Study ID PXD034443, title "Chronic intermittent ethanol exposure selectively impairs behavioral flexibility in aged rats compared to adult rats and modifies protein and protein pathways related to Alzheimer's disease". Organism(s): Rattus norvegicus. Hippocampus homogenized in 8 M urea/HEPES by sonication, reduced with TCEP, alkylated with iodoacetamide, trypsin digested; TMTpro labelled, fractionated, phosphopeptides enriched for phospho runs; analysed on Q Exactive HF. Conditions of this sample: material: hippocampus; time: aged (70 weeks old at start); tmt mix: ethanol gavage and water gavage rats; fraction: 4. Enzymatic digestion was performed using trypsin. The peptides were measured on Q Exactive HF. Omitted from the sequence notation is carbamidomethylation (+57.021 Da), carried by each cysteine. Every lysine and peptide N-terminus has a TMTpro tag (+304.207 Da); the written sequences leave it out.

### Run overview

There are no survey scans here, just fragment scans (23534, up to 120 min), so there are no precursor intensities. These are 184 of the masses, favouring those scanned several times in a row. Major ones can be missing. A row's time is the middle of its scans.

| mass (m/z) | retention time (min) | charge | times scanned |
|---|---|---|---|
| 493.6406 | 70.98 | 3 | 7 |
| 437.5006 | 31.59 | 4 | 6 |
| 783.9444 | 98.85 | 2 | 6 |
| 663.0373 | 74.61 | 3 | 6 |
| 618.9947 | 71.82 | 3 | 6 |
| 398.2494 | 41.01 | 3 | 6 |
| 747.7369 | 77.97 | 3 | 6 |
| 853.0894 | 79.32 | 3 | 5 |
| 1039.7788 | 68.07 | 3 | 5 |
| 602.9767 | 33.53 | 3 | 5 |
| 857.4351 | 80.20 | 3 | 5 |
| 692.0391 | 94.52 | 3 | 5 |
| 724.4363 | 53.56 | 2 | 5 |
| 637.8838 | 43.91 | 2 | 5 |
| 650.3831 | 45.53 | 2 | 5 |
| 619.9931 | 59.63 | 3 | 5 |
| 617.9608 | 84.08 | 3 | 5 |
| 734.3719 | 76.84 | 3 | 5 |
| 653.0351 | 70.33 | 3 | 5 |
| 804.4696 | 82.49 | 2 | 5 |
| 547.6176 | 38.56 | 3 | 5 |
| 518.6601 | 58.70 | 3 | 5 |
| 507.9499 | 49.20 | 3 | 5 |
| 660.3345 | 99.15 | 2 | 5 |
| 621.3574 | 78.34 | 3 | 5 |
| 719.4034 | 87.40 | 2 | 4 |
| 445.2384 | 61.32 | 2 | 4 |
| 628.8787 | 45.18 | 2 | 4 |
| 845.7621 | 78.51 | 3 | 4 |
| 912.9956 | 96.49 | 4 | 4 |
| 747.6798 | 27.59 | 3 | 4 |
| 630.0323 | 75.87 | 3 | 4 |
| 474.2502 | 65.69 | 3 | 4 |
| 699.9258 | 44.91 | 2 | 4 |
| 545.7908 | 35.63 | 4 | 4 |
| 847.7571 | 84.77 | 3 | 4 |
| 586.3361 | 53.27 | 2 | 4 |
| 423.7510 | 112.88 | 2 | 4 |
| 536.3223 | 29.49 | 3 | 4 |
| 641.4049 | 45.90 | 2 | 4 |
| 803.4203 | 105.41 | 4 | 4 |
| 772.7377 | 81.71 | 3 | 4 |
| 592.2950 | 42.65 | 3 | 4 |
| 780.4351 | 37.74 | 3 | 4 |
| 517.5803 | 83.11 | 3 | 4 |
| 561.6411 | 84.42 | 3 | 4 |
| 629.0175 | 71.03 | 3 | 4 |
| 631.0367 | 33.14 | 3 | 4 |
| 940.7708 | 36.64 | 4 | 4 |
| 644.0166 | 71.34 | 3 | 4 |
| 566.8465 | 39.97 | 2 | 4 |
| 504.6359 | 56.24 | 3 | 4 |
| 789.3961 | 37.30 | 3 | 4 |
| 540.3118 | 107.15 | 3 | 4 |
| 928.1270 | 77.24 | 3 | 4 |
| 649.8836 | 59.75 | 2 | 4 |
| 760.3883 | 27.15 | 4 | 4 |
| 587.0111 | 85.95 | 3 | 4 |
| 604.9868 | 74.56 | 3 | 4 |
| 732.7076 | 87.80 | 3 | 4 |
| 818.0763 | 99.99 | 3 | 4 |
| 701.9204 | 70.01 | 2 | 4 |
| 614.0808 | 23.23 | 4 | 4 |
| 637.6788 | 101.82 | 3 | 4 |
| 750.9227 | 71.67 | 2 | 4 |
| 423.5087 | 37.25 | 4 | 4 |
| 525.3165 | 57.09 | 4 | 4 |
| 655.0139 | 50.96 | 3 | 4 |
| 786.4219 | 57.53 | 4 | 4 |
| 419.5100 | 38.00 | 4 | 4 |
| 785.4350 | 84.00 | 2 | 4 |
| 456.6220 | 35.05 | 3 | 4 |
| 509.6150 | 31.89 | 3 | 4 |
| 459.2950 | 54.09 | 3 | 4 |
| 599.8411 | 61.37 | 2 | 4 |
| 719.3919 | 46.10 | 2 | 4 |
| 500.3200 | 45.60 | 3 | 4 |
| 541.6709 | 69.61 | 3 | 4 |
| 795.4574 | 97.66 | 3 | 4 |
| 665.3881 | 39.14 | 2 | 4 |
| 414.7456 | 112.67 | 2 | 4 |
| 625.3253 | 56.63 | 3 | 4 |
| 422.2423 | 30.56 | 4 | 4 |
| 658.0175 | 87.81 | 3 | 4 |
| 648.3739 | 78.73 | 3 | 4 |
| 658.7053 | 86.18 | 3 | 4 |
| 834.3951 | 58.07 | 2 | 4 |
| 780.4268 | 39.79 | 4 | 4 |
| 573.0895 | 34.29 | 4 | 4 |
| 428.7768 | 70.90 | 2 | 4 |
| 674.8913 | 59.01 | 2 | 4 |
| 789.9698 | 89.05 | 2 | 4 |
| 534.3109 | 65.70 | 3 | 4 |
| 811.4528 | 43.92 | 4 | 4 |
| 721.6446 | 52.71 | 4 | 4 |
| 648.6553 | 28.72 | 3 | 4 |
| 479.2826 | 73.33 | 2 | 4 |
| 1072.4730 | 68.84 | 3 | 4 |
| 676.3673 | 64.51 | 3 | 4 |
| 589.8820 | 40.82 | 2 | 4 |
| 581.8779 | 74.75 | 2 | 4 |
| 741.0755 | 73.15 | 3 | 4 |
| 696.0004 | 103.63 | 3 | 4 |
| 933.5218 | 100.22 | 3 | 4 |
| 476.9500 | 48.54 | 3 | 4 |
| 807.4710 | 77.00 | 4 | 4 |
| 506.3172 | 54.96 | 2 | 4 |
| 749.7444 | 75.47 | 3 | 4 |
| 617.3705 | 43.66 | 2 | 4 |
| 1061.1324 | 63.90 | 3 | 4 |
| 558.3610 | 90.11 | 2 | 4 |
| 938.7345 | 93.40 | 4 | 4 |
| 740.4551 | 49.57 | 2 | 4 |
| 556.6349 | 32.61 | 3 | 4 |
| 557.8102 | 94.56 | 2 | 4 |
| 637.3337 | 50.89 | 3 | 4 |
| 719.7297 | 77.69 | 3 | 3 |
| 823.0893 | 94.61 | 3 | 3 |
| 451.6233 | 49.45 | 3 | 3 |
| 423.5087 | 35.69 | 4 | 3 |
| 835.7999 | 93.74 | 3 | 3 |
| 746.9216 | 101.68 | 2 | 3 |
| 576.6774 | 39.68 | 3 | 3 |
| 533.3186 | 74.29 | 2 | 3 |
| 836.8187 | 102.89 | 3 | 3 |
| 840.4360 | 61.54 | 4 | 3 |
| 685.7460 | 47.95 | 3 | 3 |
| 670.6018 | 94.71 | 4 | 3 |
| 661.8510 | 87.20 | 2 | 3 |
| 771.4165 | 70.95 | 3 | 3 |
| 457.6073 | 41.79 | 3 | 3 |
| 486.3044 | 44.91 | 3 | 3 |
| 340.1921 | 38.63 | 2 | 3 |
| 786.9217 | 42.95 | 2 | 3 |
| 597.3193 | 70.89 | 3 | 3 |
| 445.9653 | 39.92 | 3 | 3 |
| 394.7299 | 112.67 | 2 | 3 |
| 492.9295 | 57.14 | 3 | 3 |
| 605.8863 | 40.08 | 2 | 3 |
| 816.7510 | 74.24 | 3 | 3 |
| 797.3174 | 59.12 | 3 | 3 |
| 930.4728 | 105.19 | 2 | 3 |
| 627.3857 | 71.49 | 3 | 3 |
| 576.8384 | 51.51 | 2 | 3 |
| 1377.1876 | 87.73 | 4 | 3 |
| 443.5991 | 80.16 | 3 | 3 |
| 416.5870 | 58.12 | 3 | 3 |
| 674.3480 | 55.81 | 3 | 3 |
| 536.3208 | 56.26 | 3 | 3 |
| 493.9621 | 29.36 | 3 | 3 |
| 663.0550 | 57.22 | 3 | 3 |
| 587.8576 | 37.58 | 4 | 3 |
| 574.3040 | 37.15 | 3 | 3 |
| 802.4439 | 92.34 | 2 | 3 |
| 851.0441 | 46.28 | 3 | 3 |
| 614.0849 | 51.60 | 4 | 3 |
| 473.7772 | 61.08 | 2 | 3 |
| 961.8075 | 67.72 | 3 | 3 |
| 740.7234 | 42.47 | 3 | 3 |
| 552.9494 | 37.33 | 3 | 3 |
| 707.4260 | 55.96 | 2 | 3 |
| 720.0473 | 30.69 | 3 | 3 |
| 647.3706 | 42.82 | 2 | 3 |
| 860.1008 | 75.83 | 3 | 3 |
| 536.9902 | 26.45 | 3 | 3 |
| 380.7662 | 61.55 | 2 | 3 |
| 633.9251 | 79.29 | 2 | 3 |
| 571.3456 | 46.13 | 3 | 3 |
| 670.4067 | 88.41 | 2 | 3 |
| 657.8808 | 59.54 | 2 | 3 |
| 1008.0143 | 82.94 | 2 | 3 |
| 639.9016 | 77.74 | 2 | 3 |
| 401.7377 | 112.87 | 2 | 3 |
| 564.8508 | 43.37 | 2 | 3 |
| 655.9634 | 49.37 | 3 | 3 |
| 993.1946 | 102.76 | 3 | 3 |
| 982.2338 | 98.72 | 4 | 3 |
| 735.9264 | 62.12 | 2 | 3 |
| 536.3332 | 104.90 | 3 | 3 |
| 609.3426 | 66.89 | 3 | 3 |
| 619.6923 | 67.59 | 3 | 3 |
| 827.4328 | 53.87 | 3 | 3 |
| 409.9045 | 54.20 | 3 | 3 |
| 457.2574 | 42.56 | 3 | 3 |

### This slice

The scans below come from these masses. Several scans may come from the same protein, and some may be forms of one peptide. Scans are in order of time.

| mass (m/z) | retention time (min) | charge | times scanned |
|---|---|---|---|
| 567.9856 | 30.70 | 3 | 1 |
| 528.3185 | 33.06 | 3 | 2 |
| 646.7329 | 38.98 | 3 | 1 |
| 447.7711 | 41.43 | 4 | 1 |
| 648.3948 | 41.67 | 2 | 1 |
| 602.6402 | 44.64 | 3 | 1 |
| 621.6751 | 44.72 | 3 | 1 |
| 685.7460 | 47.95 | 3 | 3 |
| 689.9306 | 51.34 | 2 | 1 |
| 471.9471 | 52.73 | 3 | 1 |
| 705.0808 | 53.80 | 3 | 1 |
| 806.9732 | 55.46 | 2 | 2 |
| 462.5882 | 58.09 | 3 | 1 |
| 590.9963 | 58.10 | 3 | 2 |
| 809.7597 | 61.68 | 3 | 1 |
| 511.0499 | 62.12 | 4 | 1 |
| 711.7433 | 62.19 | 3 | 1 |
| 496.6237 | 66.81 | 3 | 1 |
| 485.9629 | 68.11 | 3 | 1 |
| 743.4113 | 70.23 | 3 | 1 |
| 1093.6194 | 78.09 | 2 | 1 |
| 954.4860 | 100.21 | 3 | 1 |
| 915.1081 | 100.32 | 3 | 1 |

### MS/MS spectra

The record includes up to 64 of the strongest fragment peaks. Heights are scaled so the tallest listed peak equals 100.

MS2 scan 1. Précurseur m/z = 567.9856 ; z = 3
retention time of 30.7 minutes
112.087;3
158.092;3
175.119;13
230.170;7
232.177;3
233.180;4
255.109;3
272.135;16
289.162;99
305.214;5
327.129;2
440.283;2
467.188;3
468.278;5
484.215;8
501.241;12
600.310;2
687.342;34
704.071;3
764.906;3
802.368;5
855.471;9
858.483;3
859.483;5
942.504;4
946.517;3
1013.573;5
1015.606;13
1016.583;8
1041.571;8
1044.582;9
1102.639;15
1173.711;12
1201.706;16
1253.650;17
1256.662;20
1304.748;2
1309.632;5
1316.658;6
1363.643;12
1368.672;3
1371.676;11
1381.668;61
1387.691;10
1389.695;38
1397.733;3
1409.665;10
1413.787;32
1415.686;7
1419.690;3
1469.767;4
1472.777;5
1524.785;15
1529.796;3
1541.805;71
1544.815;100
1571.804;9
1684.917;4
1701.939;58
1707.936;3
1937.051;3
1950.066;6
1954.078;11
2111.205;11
ID: YKDSVPDNR (99%)
Source protein: RNA transcription, translation and transport factor protein (Rtraf, Q6QI16)
Fragment annotation: imm R-NH3 at 112.09 | y1-NH3 at 158.09 | y1 at 175.12 | y2-NH3 at 272.14 | y2 at 289.16 | tag ion at 305.21 | int(PDN) at 327.13 | a1 at 440.28 | b1 at 468.28 | y4-NH3 at 484.22 | y4 at 501.24 | y5 at 600.31 | y6 at 687.34 | y7 at 802.37 | b3 at 1015.61 | b4 at 1102.64 | a5 at 1173.71 | b5 at 1201.71 | b7 at 1413.79 | prec at 1701.94

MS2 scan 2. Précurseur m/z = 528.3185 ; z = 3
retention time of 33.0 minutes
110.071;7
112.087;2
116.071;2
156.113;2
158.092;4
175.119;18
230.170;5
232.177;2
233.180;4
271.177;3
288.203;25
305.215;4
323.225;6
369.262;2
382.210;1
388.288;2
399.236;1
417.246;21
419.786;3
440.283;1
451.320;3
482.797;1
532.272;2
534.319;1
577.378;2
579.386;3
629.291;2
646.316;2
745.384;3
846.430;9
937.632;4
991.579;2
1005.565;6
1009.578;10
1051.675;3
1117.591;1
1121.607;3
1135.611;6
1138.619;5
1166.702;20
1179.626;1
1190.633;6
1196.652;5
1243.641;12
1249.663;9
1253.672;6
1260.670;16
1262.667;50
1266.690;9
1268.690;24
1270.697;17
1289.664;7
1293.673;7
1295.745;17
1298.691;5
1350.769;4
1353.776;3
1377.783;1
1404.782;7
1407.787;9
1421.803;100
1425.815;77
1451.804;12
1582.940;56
ID: KTVNDELR (99%)
Source protein: EFR3 homolog A (Efr3a, A0ABK0LXL3)
Fragment annotation: imm R-NH3 at 112.09 | y1-NH3 at 158.09 | y1 at 175.12 | y2-NH3 at 271.18 | y2 at 288.20 | tag ion at 305.22 | b1++ at 369.26 | y3-H2O at 399.24 | y3 at 417.25 | b2++ at 419.79 | y4 at 532.27 | y5-NH3 at 629.29 | y5 at 646.32 | y6 at 745.38 | y7 at 846.43 | b3 at 937.63 | b4 at 1051.68 | b5 at 1166.70 | b6 at 1295.75 | prec at 1582.94

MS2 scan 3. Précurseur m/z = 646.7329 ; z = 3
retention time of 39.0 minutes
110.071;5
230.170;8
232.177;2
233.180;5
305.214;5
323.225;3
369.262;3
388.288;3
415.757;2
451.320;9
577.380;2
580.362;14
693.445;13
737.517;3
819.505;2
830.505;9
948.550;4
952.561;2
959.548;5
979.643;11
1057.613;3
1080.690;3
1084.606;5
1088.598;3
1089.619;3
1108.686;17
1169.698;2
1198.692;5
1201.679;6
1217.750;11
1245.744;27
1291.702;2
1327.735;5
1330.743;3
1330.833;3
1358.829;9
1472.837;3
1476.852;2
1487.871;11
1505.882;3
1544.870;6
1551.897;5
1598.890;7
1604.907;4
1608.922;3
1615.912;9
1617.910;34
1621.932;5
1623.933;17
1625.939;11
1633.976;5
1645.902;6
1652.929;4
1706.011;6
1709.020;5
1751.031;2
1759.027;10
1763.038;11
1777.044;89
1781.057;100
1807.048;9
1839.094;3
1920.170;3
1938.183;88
ID: KLEEHLEK (99%)
Source protein: Protein Hook homolog 3 (Hook3, A0A8I5ZWS4)
Fragment annotation: imm H at 110.07 | tag ion at 305.21 | b1++ at 369.26 | y4++ at 415.76 | y1 at 451.32 | y2 at 580.36 | y3 at 693.45 | b1 at 737.52 | y4 at 830.51 | y5 at 959.55 | b3 at 979.64 | a4 at 1080.69 | y6 at 1088.60 | b4 at 1108.69 | y7 at 1201.68 | a5 at 1217.75 | b5 at 1245.74 | a6 at 1330.83 | b6 at 1358.83 | b7 at 1487.87 | prec at 1938.18

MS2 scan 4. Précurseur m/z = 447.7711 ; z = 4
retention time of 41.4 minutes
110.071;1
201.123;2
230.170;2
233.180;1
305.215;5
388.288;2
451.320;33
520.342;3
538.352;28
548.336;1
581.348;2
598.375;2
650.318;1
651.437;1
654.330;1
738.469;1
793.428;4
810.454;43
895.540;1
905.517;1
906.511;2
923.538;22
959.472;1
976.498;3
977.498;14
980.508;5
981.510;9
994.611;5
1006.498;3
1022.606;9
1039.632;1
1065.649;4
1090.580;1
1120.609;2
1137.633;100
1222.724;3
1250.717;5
ID: HRPDLVDLSK (99%)
Source protein: Spectrin, beta, non-erythrocytic 4 (Sptbn4, A0A0G2K677)
Fragment annotation: imm H at 110.07 | int(LS) at 201.12 | tag ion at 305.22 | y1 at 451.32 | y2-H2O at 520.34 | y2 at 538.35 | b2-NH3 at 581.35 | b2 at 598.38 | y3 at 651.44 | b4-NH3 at 793.43 | b4 at 810.45 | a5 at 895.54 | b5-NH3 at 906.51 | b5 at 923.54 | a6 at 994.61 | b6 at 1022.61 | b7-NH3 at 1120.61 | b7 at 1137.63 | a8 at 1222.72 | b8 at 1250.72

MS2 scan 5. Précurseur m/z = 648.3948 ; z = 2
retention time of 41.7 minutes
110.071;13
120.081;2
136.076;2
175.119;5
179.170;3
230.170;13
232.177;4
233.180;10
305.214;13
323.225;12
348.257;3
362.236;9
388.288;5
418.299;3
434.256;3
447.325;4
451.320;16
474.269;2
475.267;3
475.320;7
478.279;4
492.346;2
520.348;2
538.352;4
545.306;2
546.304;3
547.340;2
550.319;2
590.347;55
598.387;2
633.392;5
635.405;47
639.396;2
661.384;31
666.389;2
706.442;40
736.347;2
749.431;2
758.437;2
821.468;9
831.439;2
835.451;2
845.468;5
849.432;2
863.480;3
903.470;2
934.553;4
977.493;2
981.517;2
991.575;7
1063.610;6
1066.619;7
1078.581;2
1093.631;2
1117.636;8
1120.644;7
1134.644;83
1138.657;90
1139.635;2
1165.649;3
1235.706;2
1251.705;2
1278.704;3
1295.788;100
ID: GLDAPSK (99%)
Source protein: SRC kinase signaling inhibitor 1 (Srcin1, A0A8I6AKG9)
Fragment annotation: tag ion at 305.21 | b1 at 362.24 | a2 at 447.33 | y1 at 451.32 | b2 at 475.32 | y2 at 538.35 | b3 at 590.35 | a4 at 633.39 | y3 at 635.41 | b4 at 661.38 | y4 at 706.44 | b5 at 758.44 | y5 at 821.47 | b6 at 845.47 | y6 at 934.55 | prec at 1295.79

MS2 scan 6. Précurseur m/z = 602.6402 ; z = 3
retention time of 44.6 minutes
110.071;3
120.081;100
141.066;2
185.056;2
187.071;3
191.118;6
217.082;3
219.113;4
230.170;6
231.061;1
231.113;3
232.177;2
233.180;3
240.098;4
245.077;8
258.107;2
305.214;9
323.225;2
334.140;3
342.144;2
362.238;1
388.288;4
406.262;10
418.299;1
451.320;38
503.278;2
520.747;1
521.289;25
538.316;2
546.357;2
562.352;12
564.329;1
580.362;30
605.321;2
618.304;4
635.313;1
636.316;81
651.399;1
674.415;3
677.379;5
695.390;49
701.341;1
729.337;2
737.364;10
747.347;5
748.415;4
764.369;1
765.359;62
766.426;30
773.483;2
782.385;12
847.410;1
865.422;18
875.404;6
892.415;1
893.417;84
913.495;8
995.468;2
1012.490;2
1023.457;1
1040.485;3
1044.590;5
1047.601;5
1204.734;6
ID: TDDEQFADEK (99%)
Source protein: Calcium binding protein 39-like (Cab39l, F7FIZ4)
Fragment annotation: imm F at 120.08 | int(AD) at 187.07 | int(FA-CO) at 191.12 | int(DE-CO) at 217.08 | int(FA) at 219.11 | int(DD) at 231.06 | int(EQ-H2O) at 240.10 | int(DE) at 245.08 | int(EQ) at 258.11 | tag ion at 305.21 | int(FAD) at 334.14 | b1 at 406.26 | y1 at 451.32 | b2-H2O at 503.28 | b2 at 521.29 | y2-H2O at 562.35 | y2 at 580.36 | b3-H2O at 618.30 | b3 at 636.32 | y3-H2O at 677.38 | y3 at 695.39 | a4 at 737.36 | b4-H2O at 747.35 | y4-H2O at 748.42 | b4 at 765.36 | y4 at 766.43 | a5 at 865.42 | b5-H2O at 875.40 | b5 at 893.42 | y5 at 913.50 | a6 at 1012.49 | b6-NH3 at 1023.46 | b6 at 1040.49

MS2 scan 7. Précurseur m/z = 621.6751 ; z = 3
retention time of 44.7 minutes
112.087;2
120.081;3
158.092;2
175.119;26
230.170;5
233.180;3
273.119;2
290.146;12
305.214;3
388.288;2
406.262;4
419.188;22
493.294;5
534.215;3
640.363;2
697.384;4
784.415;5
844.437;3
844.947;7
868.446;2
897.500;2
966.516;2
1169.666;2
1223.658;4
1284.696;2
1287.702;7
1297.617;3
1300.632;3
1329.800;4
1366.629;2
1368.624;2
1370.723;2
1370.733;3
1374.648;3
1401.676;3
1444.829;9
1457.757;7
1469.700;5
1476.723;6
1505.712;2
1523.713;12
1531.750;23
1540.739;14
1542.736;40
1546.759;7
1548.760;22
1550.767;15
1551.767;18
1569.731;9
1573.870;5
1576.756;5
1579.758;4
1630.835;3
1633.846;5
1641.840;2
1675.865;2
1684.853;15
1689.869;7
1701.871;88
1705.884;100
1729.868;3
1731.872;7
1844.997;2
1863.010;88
ID: TSFGSLKDEDR (99%)
Source protein: NADH dehydrogenase [ubiquinone] flavoprotein 1, mitochondrial (Ndufv1, A0A8I6ALF5)
Fragment annotation: imm R-NH3 at 112.09 | imm F at 120.08 | y1-NH3 at 158.09 | y1 at 175.12 | y2-NH3 at 273.12 | y2 at 290.15 | tag ion at 305.21 | b1 at 406.26 | y3 at 419.19 | b2 at 493.29 | y4 at 534.22 | b3 at 640.36 | b4 at 697.38 | b5 at 784.42 | b10++ at 844.95 | b6 at 897.50 | y5 at 966.52 | y8 at 1223.66 | b7 at 1329.80 | y9 at 1370.72 | b8 at 1444.83 | y10 at 1457.76 | b9 at 1573.87 | prec at 1863.01

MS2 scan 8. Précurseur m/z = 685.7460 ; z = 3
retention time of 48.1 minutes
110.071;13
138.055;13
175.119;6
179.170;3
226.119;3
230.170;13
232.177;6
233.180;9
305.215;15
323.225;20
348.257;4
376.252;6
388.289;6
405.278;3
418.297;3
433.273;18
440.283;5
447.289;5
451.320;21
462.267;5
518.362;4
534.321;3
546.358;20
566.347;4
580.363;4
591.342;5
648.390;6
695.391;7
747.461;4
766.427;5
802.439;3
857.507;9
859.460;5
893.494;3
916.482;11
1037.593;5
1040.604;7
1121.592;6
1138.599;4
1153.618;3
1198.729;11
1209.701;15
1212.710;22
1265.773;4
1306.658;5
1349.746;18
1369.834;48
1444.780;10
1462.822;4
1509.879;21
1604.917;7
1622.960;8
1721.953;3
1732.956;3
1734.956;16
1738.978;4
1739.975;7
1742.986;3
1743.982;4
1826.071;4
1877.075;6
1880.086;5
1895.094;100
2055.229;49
ID: QLPVDKAEDK (99%)
Source protein: Double C2-like domain-containing protein beta (Doc2b, P70610)
Fragment annotation: tag ion at 305.22 | a1 at 405.28 | b1 at 433.27 | y1 at 451.32 | a2 at 518.36 | b2 at 546.36 | y2 at 566.35 | y3 at 695.39 | y4 at 766.43 | b5 at 857.51 | y5 at 1198.73 | y8 at 1509.88 | b9 at 1604.92 | y9 at 1622.96 | prec at 2055.23

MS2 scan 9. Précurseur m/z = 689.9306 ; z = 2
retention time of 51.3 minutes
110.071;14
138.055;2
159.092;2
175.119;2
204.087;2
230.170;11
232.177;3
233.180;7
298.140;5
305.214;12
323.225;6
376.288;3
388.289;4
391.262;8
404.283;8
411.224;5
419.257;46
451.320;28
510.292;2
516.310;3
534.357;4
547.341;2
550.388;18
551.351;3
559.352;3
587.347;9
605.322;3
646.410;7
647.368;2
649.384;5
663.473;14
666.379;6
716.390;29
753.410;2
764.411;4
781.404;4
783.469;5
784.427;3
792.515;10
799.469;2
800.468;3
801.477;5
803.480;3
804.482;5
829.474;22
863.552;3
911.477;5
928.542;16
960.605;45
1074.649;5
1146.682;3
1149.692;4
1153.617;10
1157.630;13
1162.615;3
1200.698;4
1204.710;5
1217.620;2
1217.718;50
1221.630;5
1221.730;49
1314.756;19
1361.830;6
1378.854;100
ID: NPAEIVK (99%)
Source protein: Calcium binding protein 39-like (Cab39l, F7FIZ4)
Fragment annotation: int(PAE) at 298.14 | tag ion at 305.21 | a1 at 391.26 | int(PAEI) at 411.22 | b1 at 419.26 | y1 at 451.32 | int(PAEIV) at 510.29 | b2 at 516.31 | y2 at 550.39 | a3 at 559.35 | b3 at 587.35 | y3 at 663.47 | b4 at 716.39 | y4 at 792.52 | a5 at 801.48 | b5 at 829.47 | y5 at 863.55 | b6 at 928.54 | y6 at 960.61 | prec at 1378.85

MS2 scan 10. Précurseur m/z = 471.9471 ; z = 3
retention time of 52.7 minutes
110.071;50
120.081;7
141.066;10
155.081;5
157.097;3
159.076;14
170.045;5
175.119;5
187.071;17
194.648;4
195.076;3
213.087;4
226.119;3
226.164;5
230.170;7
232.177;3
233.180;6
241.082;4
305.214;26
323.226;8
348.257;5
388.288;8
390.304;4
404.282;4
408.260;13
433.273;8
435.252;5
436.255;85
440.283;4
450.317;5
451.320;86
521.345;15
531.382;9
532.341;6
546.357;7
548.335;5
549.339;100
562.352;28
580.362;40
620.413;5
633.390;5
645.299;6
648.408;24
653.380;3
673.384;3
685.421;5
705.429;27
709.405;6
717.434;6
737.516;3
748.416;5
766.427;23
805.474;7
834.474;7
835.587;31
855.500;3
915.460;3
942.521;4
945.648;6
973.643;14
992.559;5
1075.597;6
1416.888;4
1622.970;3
ID: MIVGEEK (99%)
Source protein: Metal transporter CNNM2 (Cnnm2, Q5U2P1)
Fragment annotation: int(VG) at 157.10 | int(GE-CO) at 159.08 | int(GE) at 187.07 | y1++ at 226.16 | tag ion at 305.21 | a1 at 408.26 | b1 at 436.26 | y1 at 451.32 | a2 at 521.35 | b2 at 549.34 | y2-H2O at 562.35 | y2 at 580.36 | a3 at 620.41 | b3 at 648.41 | b4 at 705.43 | y3 at 709.41 | y4-H2O at 748.42 | y4 at 766.43 | b5 at 834.47

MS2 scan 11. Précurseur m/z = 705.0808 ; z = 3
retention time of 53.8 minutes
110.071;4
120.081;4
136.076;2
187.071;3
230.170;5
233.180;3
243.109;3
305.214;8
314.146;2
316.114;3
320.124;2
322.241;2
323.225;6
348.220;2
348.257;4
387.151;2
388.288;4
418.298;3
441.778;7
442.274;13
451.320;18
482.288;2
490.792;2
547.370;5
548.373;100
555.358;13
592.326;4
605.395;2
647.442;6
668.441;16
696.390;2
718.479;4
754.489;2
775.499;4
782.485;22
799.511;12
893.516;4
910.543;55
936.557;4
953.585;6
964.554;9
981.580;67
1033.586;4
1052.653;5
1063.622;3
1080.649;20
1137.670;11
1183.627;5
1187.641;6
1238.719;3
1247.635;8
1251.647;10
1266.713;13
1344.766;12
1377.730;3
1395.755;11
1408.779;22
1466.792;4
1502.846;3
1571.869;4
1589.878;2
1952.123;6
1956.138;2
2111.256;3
ID: HLLNQAVGEEAVPK (99%)
Source protein: Nuclear speckle splicing regulatory protein 1 (Nsrp1, Q4FZU3)
Fragment annotation: imm H at 110.07 | int(GE) at 187.07 | int(NQ) at 243.11 | tag ion at 305.21 | int(NQA) at 314.15 | int(GEE) at 316.11 | int(GEEA) at 387.15 | b1 at 442.27 | y1 at 451.32 | b6-H2O++ at 482.29 | y2 at 548.37 | b2 at 555.36 | y3 at 647.44 | b3 at 668.44 | y4 at 718.48 | a4 at 754.49 | b4 at 782.49 | b5-NH3 at 893.52 | b5 at 910.54 | a6 at 953.59 | b6-NH3 at 964.55 | b6 at 981.58 | y7 at 1033.59 | a7 at 1052.65 | b7-NH3 at 1063.62 | b7 at 1080.65 | b8 at 1137.67 | a9 at 1238.72 | b9 at 1266.71 | b10 at 1395.76 | b11 at 1466.79

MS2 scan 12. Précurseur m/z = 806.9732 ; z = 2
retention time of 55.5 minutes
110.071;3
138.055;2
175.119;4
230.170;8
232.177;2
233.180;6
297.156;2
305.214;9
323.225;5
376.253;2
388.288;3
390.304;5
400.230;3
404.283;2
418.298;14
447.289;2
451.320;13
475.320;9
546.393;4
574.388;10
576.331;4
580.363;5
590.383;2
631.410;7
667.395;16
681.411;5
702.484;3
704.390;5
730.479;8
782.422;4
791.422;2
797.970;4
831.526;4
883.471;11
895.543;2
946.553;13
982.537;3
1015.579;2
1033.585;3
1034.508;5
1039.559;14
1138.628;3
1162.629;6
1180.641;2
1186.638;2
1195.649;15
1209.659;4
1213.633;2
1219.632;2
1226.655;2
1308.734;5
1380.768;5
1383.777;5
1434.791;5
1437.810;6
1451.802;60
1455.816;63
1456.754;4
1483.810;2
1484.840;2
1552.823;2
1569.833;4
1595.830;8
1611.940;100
ID: LGVGVTDSEK (99%)
Source protein: Kinesin-like protein (Kifc2, A0A0G2K857)
Fragment annotation: tag ion at 305.21 | a1 at 390.30 | b1 at 418.30 | y1 at 451.32 | b2 at 475.32 | a3 at 546.39 | b3 at 574.39 | y2 at 580.36 | b4 at 631.41 | y3 at 667.40 | a5 at 702.48 | b5 at 730.48 | y4 at 782.42 | prec-H2O++ at 797.97 | b6 at 831.53 | y5 at 883.47 | b7 at 946.55 | y6 at 982.54 | b8-H2O at 1015.58 | b8 at 1033.59 | y7 at 1039.56 | y8 at 1138.63 | b9 at 1162.63 | y9 at 1195.65
Likely co-fragmented peptide: AAEQSQDAEGGAGEEAPEPAQTLTEK, 4+, precursor 806.40. Ions: b2 at 447.29 | b3 at 576.33 | y3 at 681.41 | b4 at 704.39 | b5 at 791.42 | y5 at 895.54 | b7 at 1034.51

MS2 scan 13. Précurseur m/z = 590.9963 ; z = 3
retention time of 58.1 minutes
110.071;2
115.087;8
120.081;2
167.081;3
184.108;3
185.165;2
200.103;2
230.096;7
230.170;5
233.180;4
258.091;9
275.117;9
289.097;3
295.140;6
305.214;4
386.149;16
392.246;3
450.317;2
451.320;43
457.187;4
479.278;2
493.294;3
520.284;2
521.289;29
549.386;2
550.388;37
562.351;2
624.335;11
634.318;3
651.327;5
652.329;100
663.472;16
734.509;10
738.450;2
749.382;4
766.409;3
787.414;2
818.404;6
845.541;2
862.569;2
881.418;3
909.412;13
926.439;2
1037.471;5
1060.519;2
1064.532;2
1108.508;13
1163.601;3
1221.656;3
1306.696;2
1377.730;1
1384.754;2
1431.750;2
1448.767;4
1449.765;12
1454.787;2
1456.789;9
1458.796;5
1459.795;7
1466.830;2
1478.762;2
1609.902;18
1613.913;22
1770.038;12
ID: SEMPCQALVK (99%)
Source protein: Cytoskeleton-associated protein 5 (Ckap5, A0A8I6ALB1)
Fragment annotation: int(QA) at 200.10 | int(PC-CO) at 230.10 | int(PC) at 258.09 | int(CQ) at 289.10 | tag ion at 305.21 | int(PCQ) at 386.15 | b1 at 392.25 | y1 at 451.32 | int(PCQA) at 457.19 | a2 at 493.29 | b2 at 521.29 | y2 at 550.39 | a3 at 624.34 | b3-H2O at 634.32 | b3 at 652.33 | y3 at 663.47 | y4 at 734.51 | b4 at 749.38 | y5-NH3 at 845.54 | y5 at 862.57 | a5 at 881.42 | b5 at 909.41 | b6 at 1037.47 | b7 at 1108.51

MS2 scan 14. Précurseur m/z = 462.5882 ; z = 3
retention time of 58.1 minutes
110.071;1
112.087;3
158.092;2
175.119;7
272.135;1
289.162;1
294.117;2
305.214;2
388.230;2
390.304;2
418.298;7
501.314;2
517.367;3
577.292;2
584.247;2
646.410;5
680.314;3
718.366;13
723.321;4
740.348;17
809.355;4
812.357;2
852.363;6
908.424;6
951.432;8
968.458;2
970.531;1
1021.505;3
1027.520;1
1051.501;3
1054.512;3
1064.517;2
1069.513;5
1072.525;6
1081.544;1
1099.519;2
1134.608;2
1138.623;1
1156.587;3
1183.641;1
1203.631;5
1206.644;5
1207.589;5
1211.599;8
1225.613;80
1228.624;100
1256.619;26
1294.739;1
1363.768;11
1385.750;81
ID: LVEGCLVGGR and a sodium ion in place of a proton (+21.982 Da), position not fixed by the fragments (40%)
Source protein: NADH dehydrogenase [ubiquinone] flavoprotein 1, mitochondrial (Ndufv1, A0A8I6ALF5), if the peptide is right
Fragment annotation: imm R-NH3 at 112.09 | y1-NH3 at 158.09 | y1 at 175.12 | y3-NH3 at 272.14 | y3 at 289.16 | tag ion at 305.21 | y4 at 388.23 | a1 at 390.30 | b1 at 418.30 | y5 at 501.31 | b2 at 517.37 | y7 at 718.37 | y8-NH3 at 852.36 | y9-NH3 at 951.43 | y9 at 968.46 | prec at 1385.75

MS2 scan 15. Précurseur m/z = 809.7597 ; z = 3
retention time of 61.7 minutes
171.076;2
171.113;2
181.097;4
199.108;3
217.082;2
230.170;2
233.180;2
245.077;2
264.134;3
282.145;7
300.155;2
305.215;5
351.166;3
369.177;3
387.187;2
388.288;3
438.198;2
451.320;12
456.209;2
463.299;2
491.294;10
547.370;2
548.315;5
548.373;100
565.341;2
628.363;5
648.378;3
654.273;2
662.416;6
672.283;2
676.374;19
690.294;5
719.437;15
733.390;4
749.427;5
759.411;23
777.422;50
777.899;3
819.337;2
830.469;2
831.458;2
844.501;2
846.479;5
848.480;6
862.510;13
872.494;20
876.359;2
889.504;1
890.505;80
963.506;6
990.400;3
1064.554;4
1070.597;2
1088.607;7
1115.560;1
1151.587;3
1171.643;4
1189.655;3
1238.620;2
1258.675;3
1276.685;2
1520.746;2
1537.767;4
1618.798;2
ID: WGQTLPTTSSTDEGNPK (99%)
Source protein: Spectrin, beta, non-erythrocytic 4 (Sptbn4, A0A0G2K677)
Fragment annotation: int(PT-CO) at 171.11 | int(PT-H2O) at 181.10 | int(PT) at 199.11 | int(TD) at 217.08 | int(DE) at 245.08 | int(PTT-H2O) at 282.15 | int(PTT) at 300.16 | tag ion at 305.22 | int(PTTS) at 387.19 | y1 at 451.32 | a1 at 463.30 | b1 at 491.29 | b2 at 548.32 | y2 at 548.37 | a3 at 648.38 | y3 at 662.42 | b3 at 676.37 | y4 at 719.44 | a4 at 749.43 | b4-H2O at 759.41 | b4 at 777.42 | y5-H2O at 830.47 | y5-NH3 at 831.46 | y5 at 848.48 | a5 at 862.51 | b5-H2O at 872.49 | b5 at 890.51 | y6 at 963.51 | y7 at 1064.55 | b7-H2O at 1070.60 | b7 at 1088.61 | y8 at 1151.59 | b8-H2O at 1171.64 | b8 at 1189.66 | y9 at 1238.62 | b9-H2O at 1258.68 | b9 at 1276.69 | y12-NH3 at 1520.75 | y12 at 1537.77

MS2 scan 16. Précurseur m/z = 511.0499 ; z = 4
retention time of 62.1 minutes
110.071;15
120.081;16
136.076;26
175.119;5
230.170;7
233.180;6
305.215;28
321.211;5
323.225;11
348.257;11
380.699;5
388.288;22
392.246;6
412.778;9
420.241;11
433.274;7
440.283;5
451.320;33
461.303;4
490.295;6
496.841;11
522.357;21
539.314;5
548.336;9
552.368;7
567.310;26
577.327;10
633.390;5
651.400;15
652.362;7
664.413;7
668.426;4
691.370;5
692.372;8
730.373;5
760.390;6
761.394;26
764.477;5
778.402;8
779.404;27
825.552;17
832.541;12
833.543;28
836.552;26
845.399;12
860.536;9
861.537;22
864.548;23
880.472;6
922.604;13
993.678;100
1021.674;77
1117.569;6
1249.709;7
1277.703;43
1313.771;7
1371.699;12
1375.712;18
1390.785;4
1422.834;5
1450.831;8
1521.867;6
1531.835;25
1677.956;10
ID: DFYDKIEAK (99%)
Source protein: Cytoskeleton-associated protein 5 (Ckap5, A0A8I6ALB1)
Fragment annotation: imm F at 120.08 | imm Y at 136.08 | tag ion at 305.22 | a1 at 392.25 | b1 at 420.24 | y1 at 451.32 | y2 at 522.36 | a2 at 539.31 | b2 at 567.31 | y3-H2O at 633.39 | y3 at 651.40 | b3 at 730.37 | y4 at 764.48 | b4 at 845.40 | a5 at 1249.71 | b5 at 1277.70 | b6 at 1390.79

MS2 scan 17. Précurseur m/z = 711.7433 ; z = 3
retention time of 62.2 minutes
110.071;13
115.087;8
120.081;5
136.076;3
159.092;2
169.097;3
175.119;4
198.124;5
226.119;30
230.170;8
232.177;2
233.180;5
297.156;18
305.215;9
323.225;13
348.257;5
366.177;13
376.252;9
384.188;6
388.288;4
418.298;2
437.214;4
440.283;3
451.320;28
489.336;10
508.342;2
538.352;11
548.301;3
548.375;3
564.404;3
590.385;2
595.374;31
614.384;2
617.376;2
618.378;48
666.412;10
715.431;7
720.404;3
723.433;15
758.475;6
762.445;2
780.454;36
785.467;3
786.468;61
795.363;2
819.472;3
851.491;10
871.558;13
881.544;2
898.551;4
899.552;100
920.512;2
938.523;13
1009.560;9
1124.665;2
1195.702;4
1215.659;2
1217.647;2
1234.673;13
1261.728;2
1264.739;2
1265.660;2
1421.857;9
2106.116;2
ID: ALEPALPQASAGGAGSK (99%)
Source protein: Similar to C21orf70 protein (Slx9, F7F4R7)
Fragment annotation: int(PA) at 169.10 | int(PQ-CO) at 198.12 | int(PQ) at 226.12 | int(PQA) at 297.16 | tag ion at 305.22 | a1 at 348.26 | b1 at 376.25 | int(PQAS) at 384.19 | y1 at 451.32 | b2 at 489.34 | y2 at 538.35 | a3 at 590.39 | y3 at 595.37 | b3 at 618.38 | y4 at 666.41 | b4 at 715.43 | y5 at 723.43 | a5 at 758.48 | y6-H2O at 762.45 | y6 at 780.45 | b5 at 786.47 | y7 at 851.49 | a6 at 871.56 | b6-H2O at 881.54 | b6 at 899.55 | y8-H2O at 920.51 | y8 at 938.52 | y9 at 1009.56 | b8 at 1124.67 | b9 at 1195.70 | y11-NH3 at 1217.65 | y11 at 1234.67

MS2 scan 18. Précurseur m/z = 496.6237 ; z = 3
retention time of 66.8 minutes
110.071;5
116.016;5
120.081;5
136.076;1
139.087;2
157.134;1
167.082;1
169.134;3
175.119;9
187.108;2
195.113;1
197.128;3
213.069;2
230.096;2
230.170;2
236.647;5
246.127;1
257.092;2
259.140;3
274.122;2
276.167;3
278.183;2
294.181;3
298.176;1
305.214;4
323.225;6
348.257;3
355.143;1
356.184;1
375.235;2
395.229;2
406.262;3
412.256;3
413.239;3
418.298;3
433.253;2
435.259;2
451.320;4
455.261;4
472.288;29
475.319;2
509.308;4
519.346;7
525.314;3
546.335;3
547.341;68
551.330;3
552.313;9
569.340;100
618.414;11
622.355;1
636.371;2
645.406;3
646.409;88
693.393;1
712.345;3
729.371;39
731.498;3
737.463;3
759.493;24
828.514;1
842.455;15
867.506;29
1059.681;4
ID: ELVICPPVTR (98%)
Source protein: WD repeat-containing protein 7 (Wdr7, Q9ERH3)
Fragment annotation: int(PV-CO) at 169.13 | y1 at 175.12 | int(PP) at 195.11 | int(PV) at 197.13 | y4++ at 236.65 | int(IC-CO) at 246.13 | y2-NH3 at 259.14 | int(IC) at 274.12 | y2 at 276.17 | int(PPV) at 294.18 | int(PVT) at 298.18 | tag ion at 305.21 | int(CPP) at 355.14 | y6-H2O++ at 356.18 | y3 at 375.24 | int(PPVT) at 395.23 | a1 at 406.26 | y4-NH3 at 455.26 | y4 at 472.29 | a2 at 519.35 | b2 at 547.34 | y5-H2O at 551.33 | y5-NH3 at 552.31 | y5 at 569.34 | a3 at 618.41 | b3 at 646.41 | y6-NH3 at 712.35 | y6 at 729.37 | a4 at 731.50 | b4 at 759.49 | y7 at 842.46

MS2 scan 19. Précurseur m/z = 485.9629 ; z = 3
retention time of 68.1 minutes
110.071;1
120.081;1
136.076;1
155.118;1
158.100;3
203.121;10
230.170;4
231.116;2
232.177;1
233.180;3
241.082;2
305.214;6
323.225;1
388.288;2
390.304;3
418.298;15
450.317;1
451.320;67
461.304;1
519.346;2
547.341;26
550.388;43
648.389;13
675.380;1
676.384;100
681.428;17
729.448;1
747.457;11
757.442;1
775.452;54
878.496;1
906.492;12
ID: LEEVMVK (99%)
Source protein: Cortactin-binding protein 2 (Cttnbp2, Q2IBD4)
Fragment annotation: int(VM-CO) at 203.12 | int(VM) at 231.12 | tag ion at 305.21 | a1 at 390.30 | b1 at 418.30 | y1 at 451.32 | a2 at 519.35 | b2 at 547.34 | y2 at 550.39 | a3 at 648.39 | b3 at 676.38 | y3 at 681.43 | a4 at 747.46 | b4-H2O at 757.44 | b4 at 775.45 | a5 at 878.50 | b5 at 906.49

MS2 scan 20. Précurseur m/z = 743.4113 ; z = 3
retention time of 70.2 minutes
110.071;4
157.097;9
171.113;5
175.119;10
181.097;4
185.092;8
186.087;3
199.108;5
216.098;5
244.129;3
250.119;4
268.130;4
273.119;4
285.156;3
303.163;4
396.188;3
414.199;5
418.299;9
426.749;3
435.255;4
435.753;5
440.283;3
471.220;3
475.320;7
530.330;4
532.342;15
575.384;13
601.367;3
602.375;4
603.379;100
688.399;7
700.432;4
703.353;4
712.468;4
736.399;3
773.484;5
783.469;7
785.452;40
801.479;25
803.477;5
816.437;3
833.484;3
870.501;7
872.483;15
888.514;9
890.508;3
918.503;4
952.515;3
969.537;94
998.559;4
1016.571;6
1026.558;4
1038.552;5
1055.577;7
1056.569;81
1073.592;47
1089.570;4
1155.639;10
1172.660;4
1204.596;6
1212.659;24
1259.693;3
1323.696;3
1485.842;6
ID: LGGAPTSQGVSPSPSAILER (99%)
Source protein: SRC kinase signaling inhibitor 1 (Srcin1, A0A8I6AKG9)
Fragment annotation: int(GV) at 157.10 | int(PT-CO) at 171.11 | y1 at 175.12 | int(PT-H2O) at 181.10 | int(SP) at 185.09 | int(QG) at 186.09 | int(PT) at 199.11 | int(SQ) at 216.10 | int(GVS) at 244.13 | int(SQG) at 273.12 | int(QGV) at 285.16 | int(PTSQ) at 414.20 | b1 at 418.30 | int(PTSQG) at 471.22 | b2 at 475.32 | y4 at 530.33 | b3 at 532.34 | a4 at 575.38 | y5 at 601.37 | b4 at 603.38 | y6 at 688.40 | b5 at 700.43 | a6 at 773.48 | b6-H2O at 783.47 | y7 at 785.45 | b6 at 801.48 | b7-H2O at 870.50 | y8 at 872.48 | b7 at 888.51 | y9-NH3 at 952.52 | y9 at 969.54 | b8-H2O at 998.56 | b8 at 1016.57 | y10-H2O at 1038.55 | b9-H2O at 1055.58 | y10 at 1056.57 | b9 at 1073.59 | y11 at 1155.64 | b10 at 1172.66 | y12 at 1212.66 | b11 at 1259.69 | y13-NH3 at 1323.70

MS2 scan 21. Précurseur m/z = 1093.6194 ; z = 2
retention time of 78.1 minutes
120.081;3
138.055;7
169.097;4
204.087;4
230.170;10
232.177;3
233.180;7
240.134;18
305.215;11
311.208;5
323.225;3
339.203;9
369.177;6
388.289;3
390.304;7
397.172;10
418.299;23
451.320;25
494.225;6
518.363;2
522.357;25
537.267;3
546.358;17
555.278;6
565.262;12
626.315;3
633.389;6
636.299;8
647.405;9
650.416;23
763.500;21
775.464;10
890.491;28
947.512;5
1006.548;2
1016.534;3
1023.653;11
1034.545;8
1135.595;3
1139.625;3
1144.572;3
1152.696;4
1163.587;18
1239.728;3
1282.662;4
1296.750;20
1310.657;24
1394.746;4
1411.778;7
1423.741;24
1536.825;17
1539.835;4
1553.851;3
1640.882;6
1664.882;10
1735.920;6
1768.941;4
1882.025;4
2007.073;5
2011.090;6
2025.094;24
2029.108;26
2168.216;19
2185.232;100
ID: LQTQDGSEFLLQAK (99%)
Source protein: Spectrin, beta, non-erythrocytic 4 (Sptbn4, A0A0G2K677)
Fragment annotation: imm F at 120.08 | tag ion at 305.22 | a1 at 390.30 | b1 at 418.30 | y1 at 451.32 | a2 at 518.36 | y2 at 522.36 | b2 at 546.36 | y3-NH3 at 633.39 | b3 at 647.41 | y3 at 650.42 | y4 at 763.50 | b4 at 775.46 | b5 at 890.49 | b6 at 947.51 | a7 at 1006.55 | b7-H2O at 1016.53 | y6 at 1023.65 | b7 at 1034.55 | a8 at 1135.60 | y7 at 1152.70 | b8 at 1163.59 | y8 at 1239.73 | a9 at 1282.66 | y9 at 1296.75 | b9 at 1310.66 | y10-NH3 at 1394.75 | y10 at 1411.78 | b10 at 1423.74 | b11 at 1536.83 | y11 at 1539.84 | y12 at 1640.88 | b12 at 1664.88 | b13 at 1735.92 | y13 at 1768.94

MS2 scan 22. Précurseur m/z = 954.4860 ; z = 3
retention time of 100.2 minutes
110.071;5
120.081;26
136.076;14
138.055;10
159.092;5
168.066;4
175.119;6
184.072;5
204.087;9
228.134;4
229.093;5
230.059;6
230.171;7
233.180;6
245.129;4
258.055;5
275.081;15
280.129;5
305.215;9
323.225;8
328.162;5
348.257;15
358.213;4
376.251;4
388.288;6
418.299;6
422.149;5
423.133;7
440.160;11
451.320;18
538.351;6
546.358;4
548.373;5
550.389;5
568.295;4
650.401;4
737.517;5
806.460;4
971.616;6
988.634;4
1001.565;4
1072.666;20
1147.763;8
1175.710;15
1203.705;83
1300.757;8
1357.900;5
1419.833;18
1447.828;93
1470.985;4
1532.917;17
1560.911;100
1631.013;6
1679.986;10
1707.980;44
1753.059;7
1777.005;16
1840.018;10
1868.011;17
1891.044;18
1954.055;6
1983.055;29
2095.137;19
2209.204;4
ID: KFSTMPFLFCNINNVCNF (99%)
Source protein: Collagen type IV alpha 1 chain (Col4a1, F1MA59)
Fragment annotation: imm F at 120.08 | int(NI) at 228.13 | int(NN) at 229.09 | int(PF) at 245.13 | int(CN) at 275.08 | y2 at 280.13 | tag ion at 305.22 | int(NNV) at 328.16 | int(PFL) at 358.21 | y3-H2O at 422.15 | y3-NH3 at 423.13 | y3 at 440.16 | b1 at 737.52 | b3 at 971.62 | b4 at 1072.67 | a5 at 1175.71 | b5 at 1203.71 | b6 at 1300.76 | a7 at 1419.83 | b7 at 1447.83 | a8 at 1532.92 | b8 at 1560.91 | a9 at 1679.99 | b9 at 1707.98 | a10 at 1840.02 | b10 at 1868.01 | b12 at 2095.14

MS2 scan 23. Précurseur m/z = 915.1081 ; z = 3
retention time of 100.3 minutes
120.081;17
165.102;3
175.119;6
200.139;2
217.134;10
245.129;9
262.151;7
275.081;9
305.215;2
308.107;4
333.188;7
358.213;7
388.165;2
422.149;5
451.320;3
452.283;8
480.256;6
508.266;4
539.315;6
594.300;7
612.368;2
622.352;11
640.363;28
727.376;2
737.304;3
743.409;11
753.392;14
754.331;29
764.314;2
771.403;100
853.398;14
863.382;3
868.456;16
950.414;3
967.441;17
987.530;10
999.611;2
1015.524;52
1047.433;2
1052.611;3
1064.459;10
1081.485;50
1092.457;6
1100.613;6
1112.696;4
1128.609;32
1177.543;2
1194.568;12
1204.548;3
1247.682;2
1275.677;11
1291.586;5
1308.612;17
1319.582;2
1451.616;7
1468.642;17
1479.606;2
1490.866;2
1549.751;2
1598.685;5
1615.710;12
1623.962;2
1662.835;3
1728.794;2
ID: FSTMPFLFCNINNVCNFASR (99%)
Source protein: Collagen type IV alpha 1 chain (Col4a1, F1MA59)
Fragment annotation: imm F at 120.08 | y1 at 175.12 | int(PF-CO) at 217.13 | int(PF) at 245.13 | y2 at 262.15 | int(CN) at 275.08 | tag ion at 305.22 | int(FC) at 308.11 | y3 at 333.19 | int(PFL) at 358.21 | int(CNI) at 388.17 | int(FCN) at 422.15 | b1 at 452.28 | y4 at 480.26 | b2 at 539.32 | y5 at 594.30 | a3 at 612.37 | b3-H2O at 622.35 | b3 at 640.36 | y6-NH3 at 737.30 | a4 at 743.41 | b4-H2O at 753.39 | y6 at 754.33 | b4 at 771.40 | y7 at 853.40 | b5 at 868.46 | y8-NH3 at 950.41 | y8 at 967.44 | a6 at 987.53 | b6 at 1015.52 | y9-NH3 at 1064.46 | y9 at 1081.49 | a7 at 1100.61 | b7 at 1128.61 | y10-NH3 at 1177.54 | y10 at 1194.57 | a8 at 1247.68 | b8 at 1275.68 | y11-NH3 at 1291.59 | y11 at 1308.61 | y12-NH3 at 1451.62 | y12 at 1468.64 | b10 at 1549.75 | y13-NH3 at 1598.69 | y13 at 1615.71 | b11 at 1662.84 | y14 at 1728.79

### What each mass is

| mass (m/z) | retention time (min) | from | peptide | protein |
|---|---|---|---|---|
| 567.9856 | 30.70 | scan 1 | YKDSVPDNR | Rtraf |
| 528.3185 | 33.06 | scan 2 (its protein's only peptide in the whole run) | KTVNDELR | Efr3a (rests on one peptide) |
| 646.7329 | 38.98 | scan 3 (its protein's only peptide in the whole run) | KLEEHLEK | Hook3 (rests on one peptide) |
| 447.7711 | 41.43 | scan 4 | HRPDLVDLSK | Sptbn4 |
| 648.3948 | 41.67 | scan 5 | GLDAPSK | Srcin1 |
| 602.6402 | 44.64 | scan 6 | TDDEQFADEK | Cab39l |
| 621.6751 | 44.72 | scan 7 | TSFGSLKDEDR | Ndufv1 |
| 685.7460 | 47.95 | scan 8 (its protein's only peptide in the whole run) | QLPVDKAEDK | Doc2b (rests on one peptide) |
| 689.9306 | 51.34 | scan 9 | NPAEIVK | Cab39l |
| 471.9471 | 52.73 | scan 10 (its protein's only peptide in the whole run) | MIVGEEK | Cnnm2 (rests on one peptide) |
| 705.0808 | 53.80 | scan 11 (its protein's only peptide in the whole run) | HLLNQAVGEEAVPK | Nsrp1 (rests on one peptide) |
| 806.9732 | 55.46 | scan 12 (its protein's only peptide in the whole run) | LGVGVTDSEK | Kifc2 (rests on one peptide) |
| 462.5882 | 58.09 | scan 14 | LVEGCLVGGR plus a sodium ion in place of a proton (+21.982 Da), site not determined (only a guess) | Ndufv1, if the peptide is right |
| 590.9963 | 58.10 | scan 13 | SEMPCQALVK | Ckap5 |
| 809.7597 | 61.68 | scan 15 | WGQTLPTTSSTDEGNPK | Sptbn4 |
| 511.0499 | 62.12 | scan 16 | DFYDKIEAK | Ckap5 |
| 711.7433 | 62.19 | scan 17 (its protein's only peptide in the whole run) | ALEPALPQASAGGAGSK | Slx9 (rests on one peptide) |
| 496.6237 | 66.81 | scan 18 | ELVICPPVTR | Wdr7 |
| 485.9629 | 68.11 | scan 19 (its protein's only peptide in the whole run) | LEEVMVK | Cttnbp2 (rests on one peptide) |
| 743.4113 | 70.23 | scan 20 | LGGAPTSQGVSPSPSAILER | Srcin1 |
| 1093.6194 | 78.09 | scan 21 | LQTQDGSEFLLQAK | Sptbn4 |
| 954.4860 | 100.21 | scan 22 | KFSTMPFLFCNINNVCNF | Col4a1 |
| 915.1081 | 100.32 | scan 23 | FSTMPFLFCNINNVCNFASR | Col4a1 |

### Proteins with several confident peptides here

- Scans 4, 15 and 21: 3 peptides of Spectrin, beta, non-erythrocytic 4 (Sptbn4, A0A0G2K677). These scans cover residues 271-280, 2542-2555 and 2580-2596 of its 2609 residues.
- Scans 5 and 20: 2 peptides of SRC kinase signaling inhibitor 1 (Srcin1, A0A8I6AKG9). These scans cover residues 420-439 and 960-966 of its 1291 residues.
- Scans 6 and 9: 2 peptides of Calcium binding protein 39-like (Cab39l, F7FIZ4). These scans cover residues 13-19 and 313-322 of its 337 residues.
- Scans 13 and 16: 2 peptides of Cytoskeleton-associated protein 5 (Ckap5, A0A8I6ALB1). These scans cover residues 283-291 and 633-642 of its 2040 residues.
- Scans 22 and 23: 2 peptides of Collagen type IV alpha 1 chain (Col4a1, F1MA59). These scans cover residues 1496-1516 of its 1669 residues.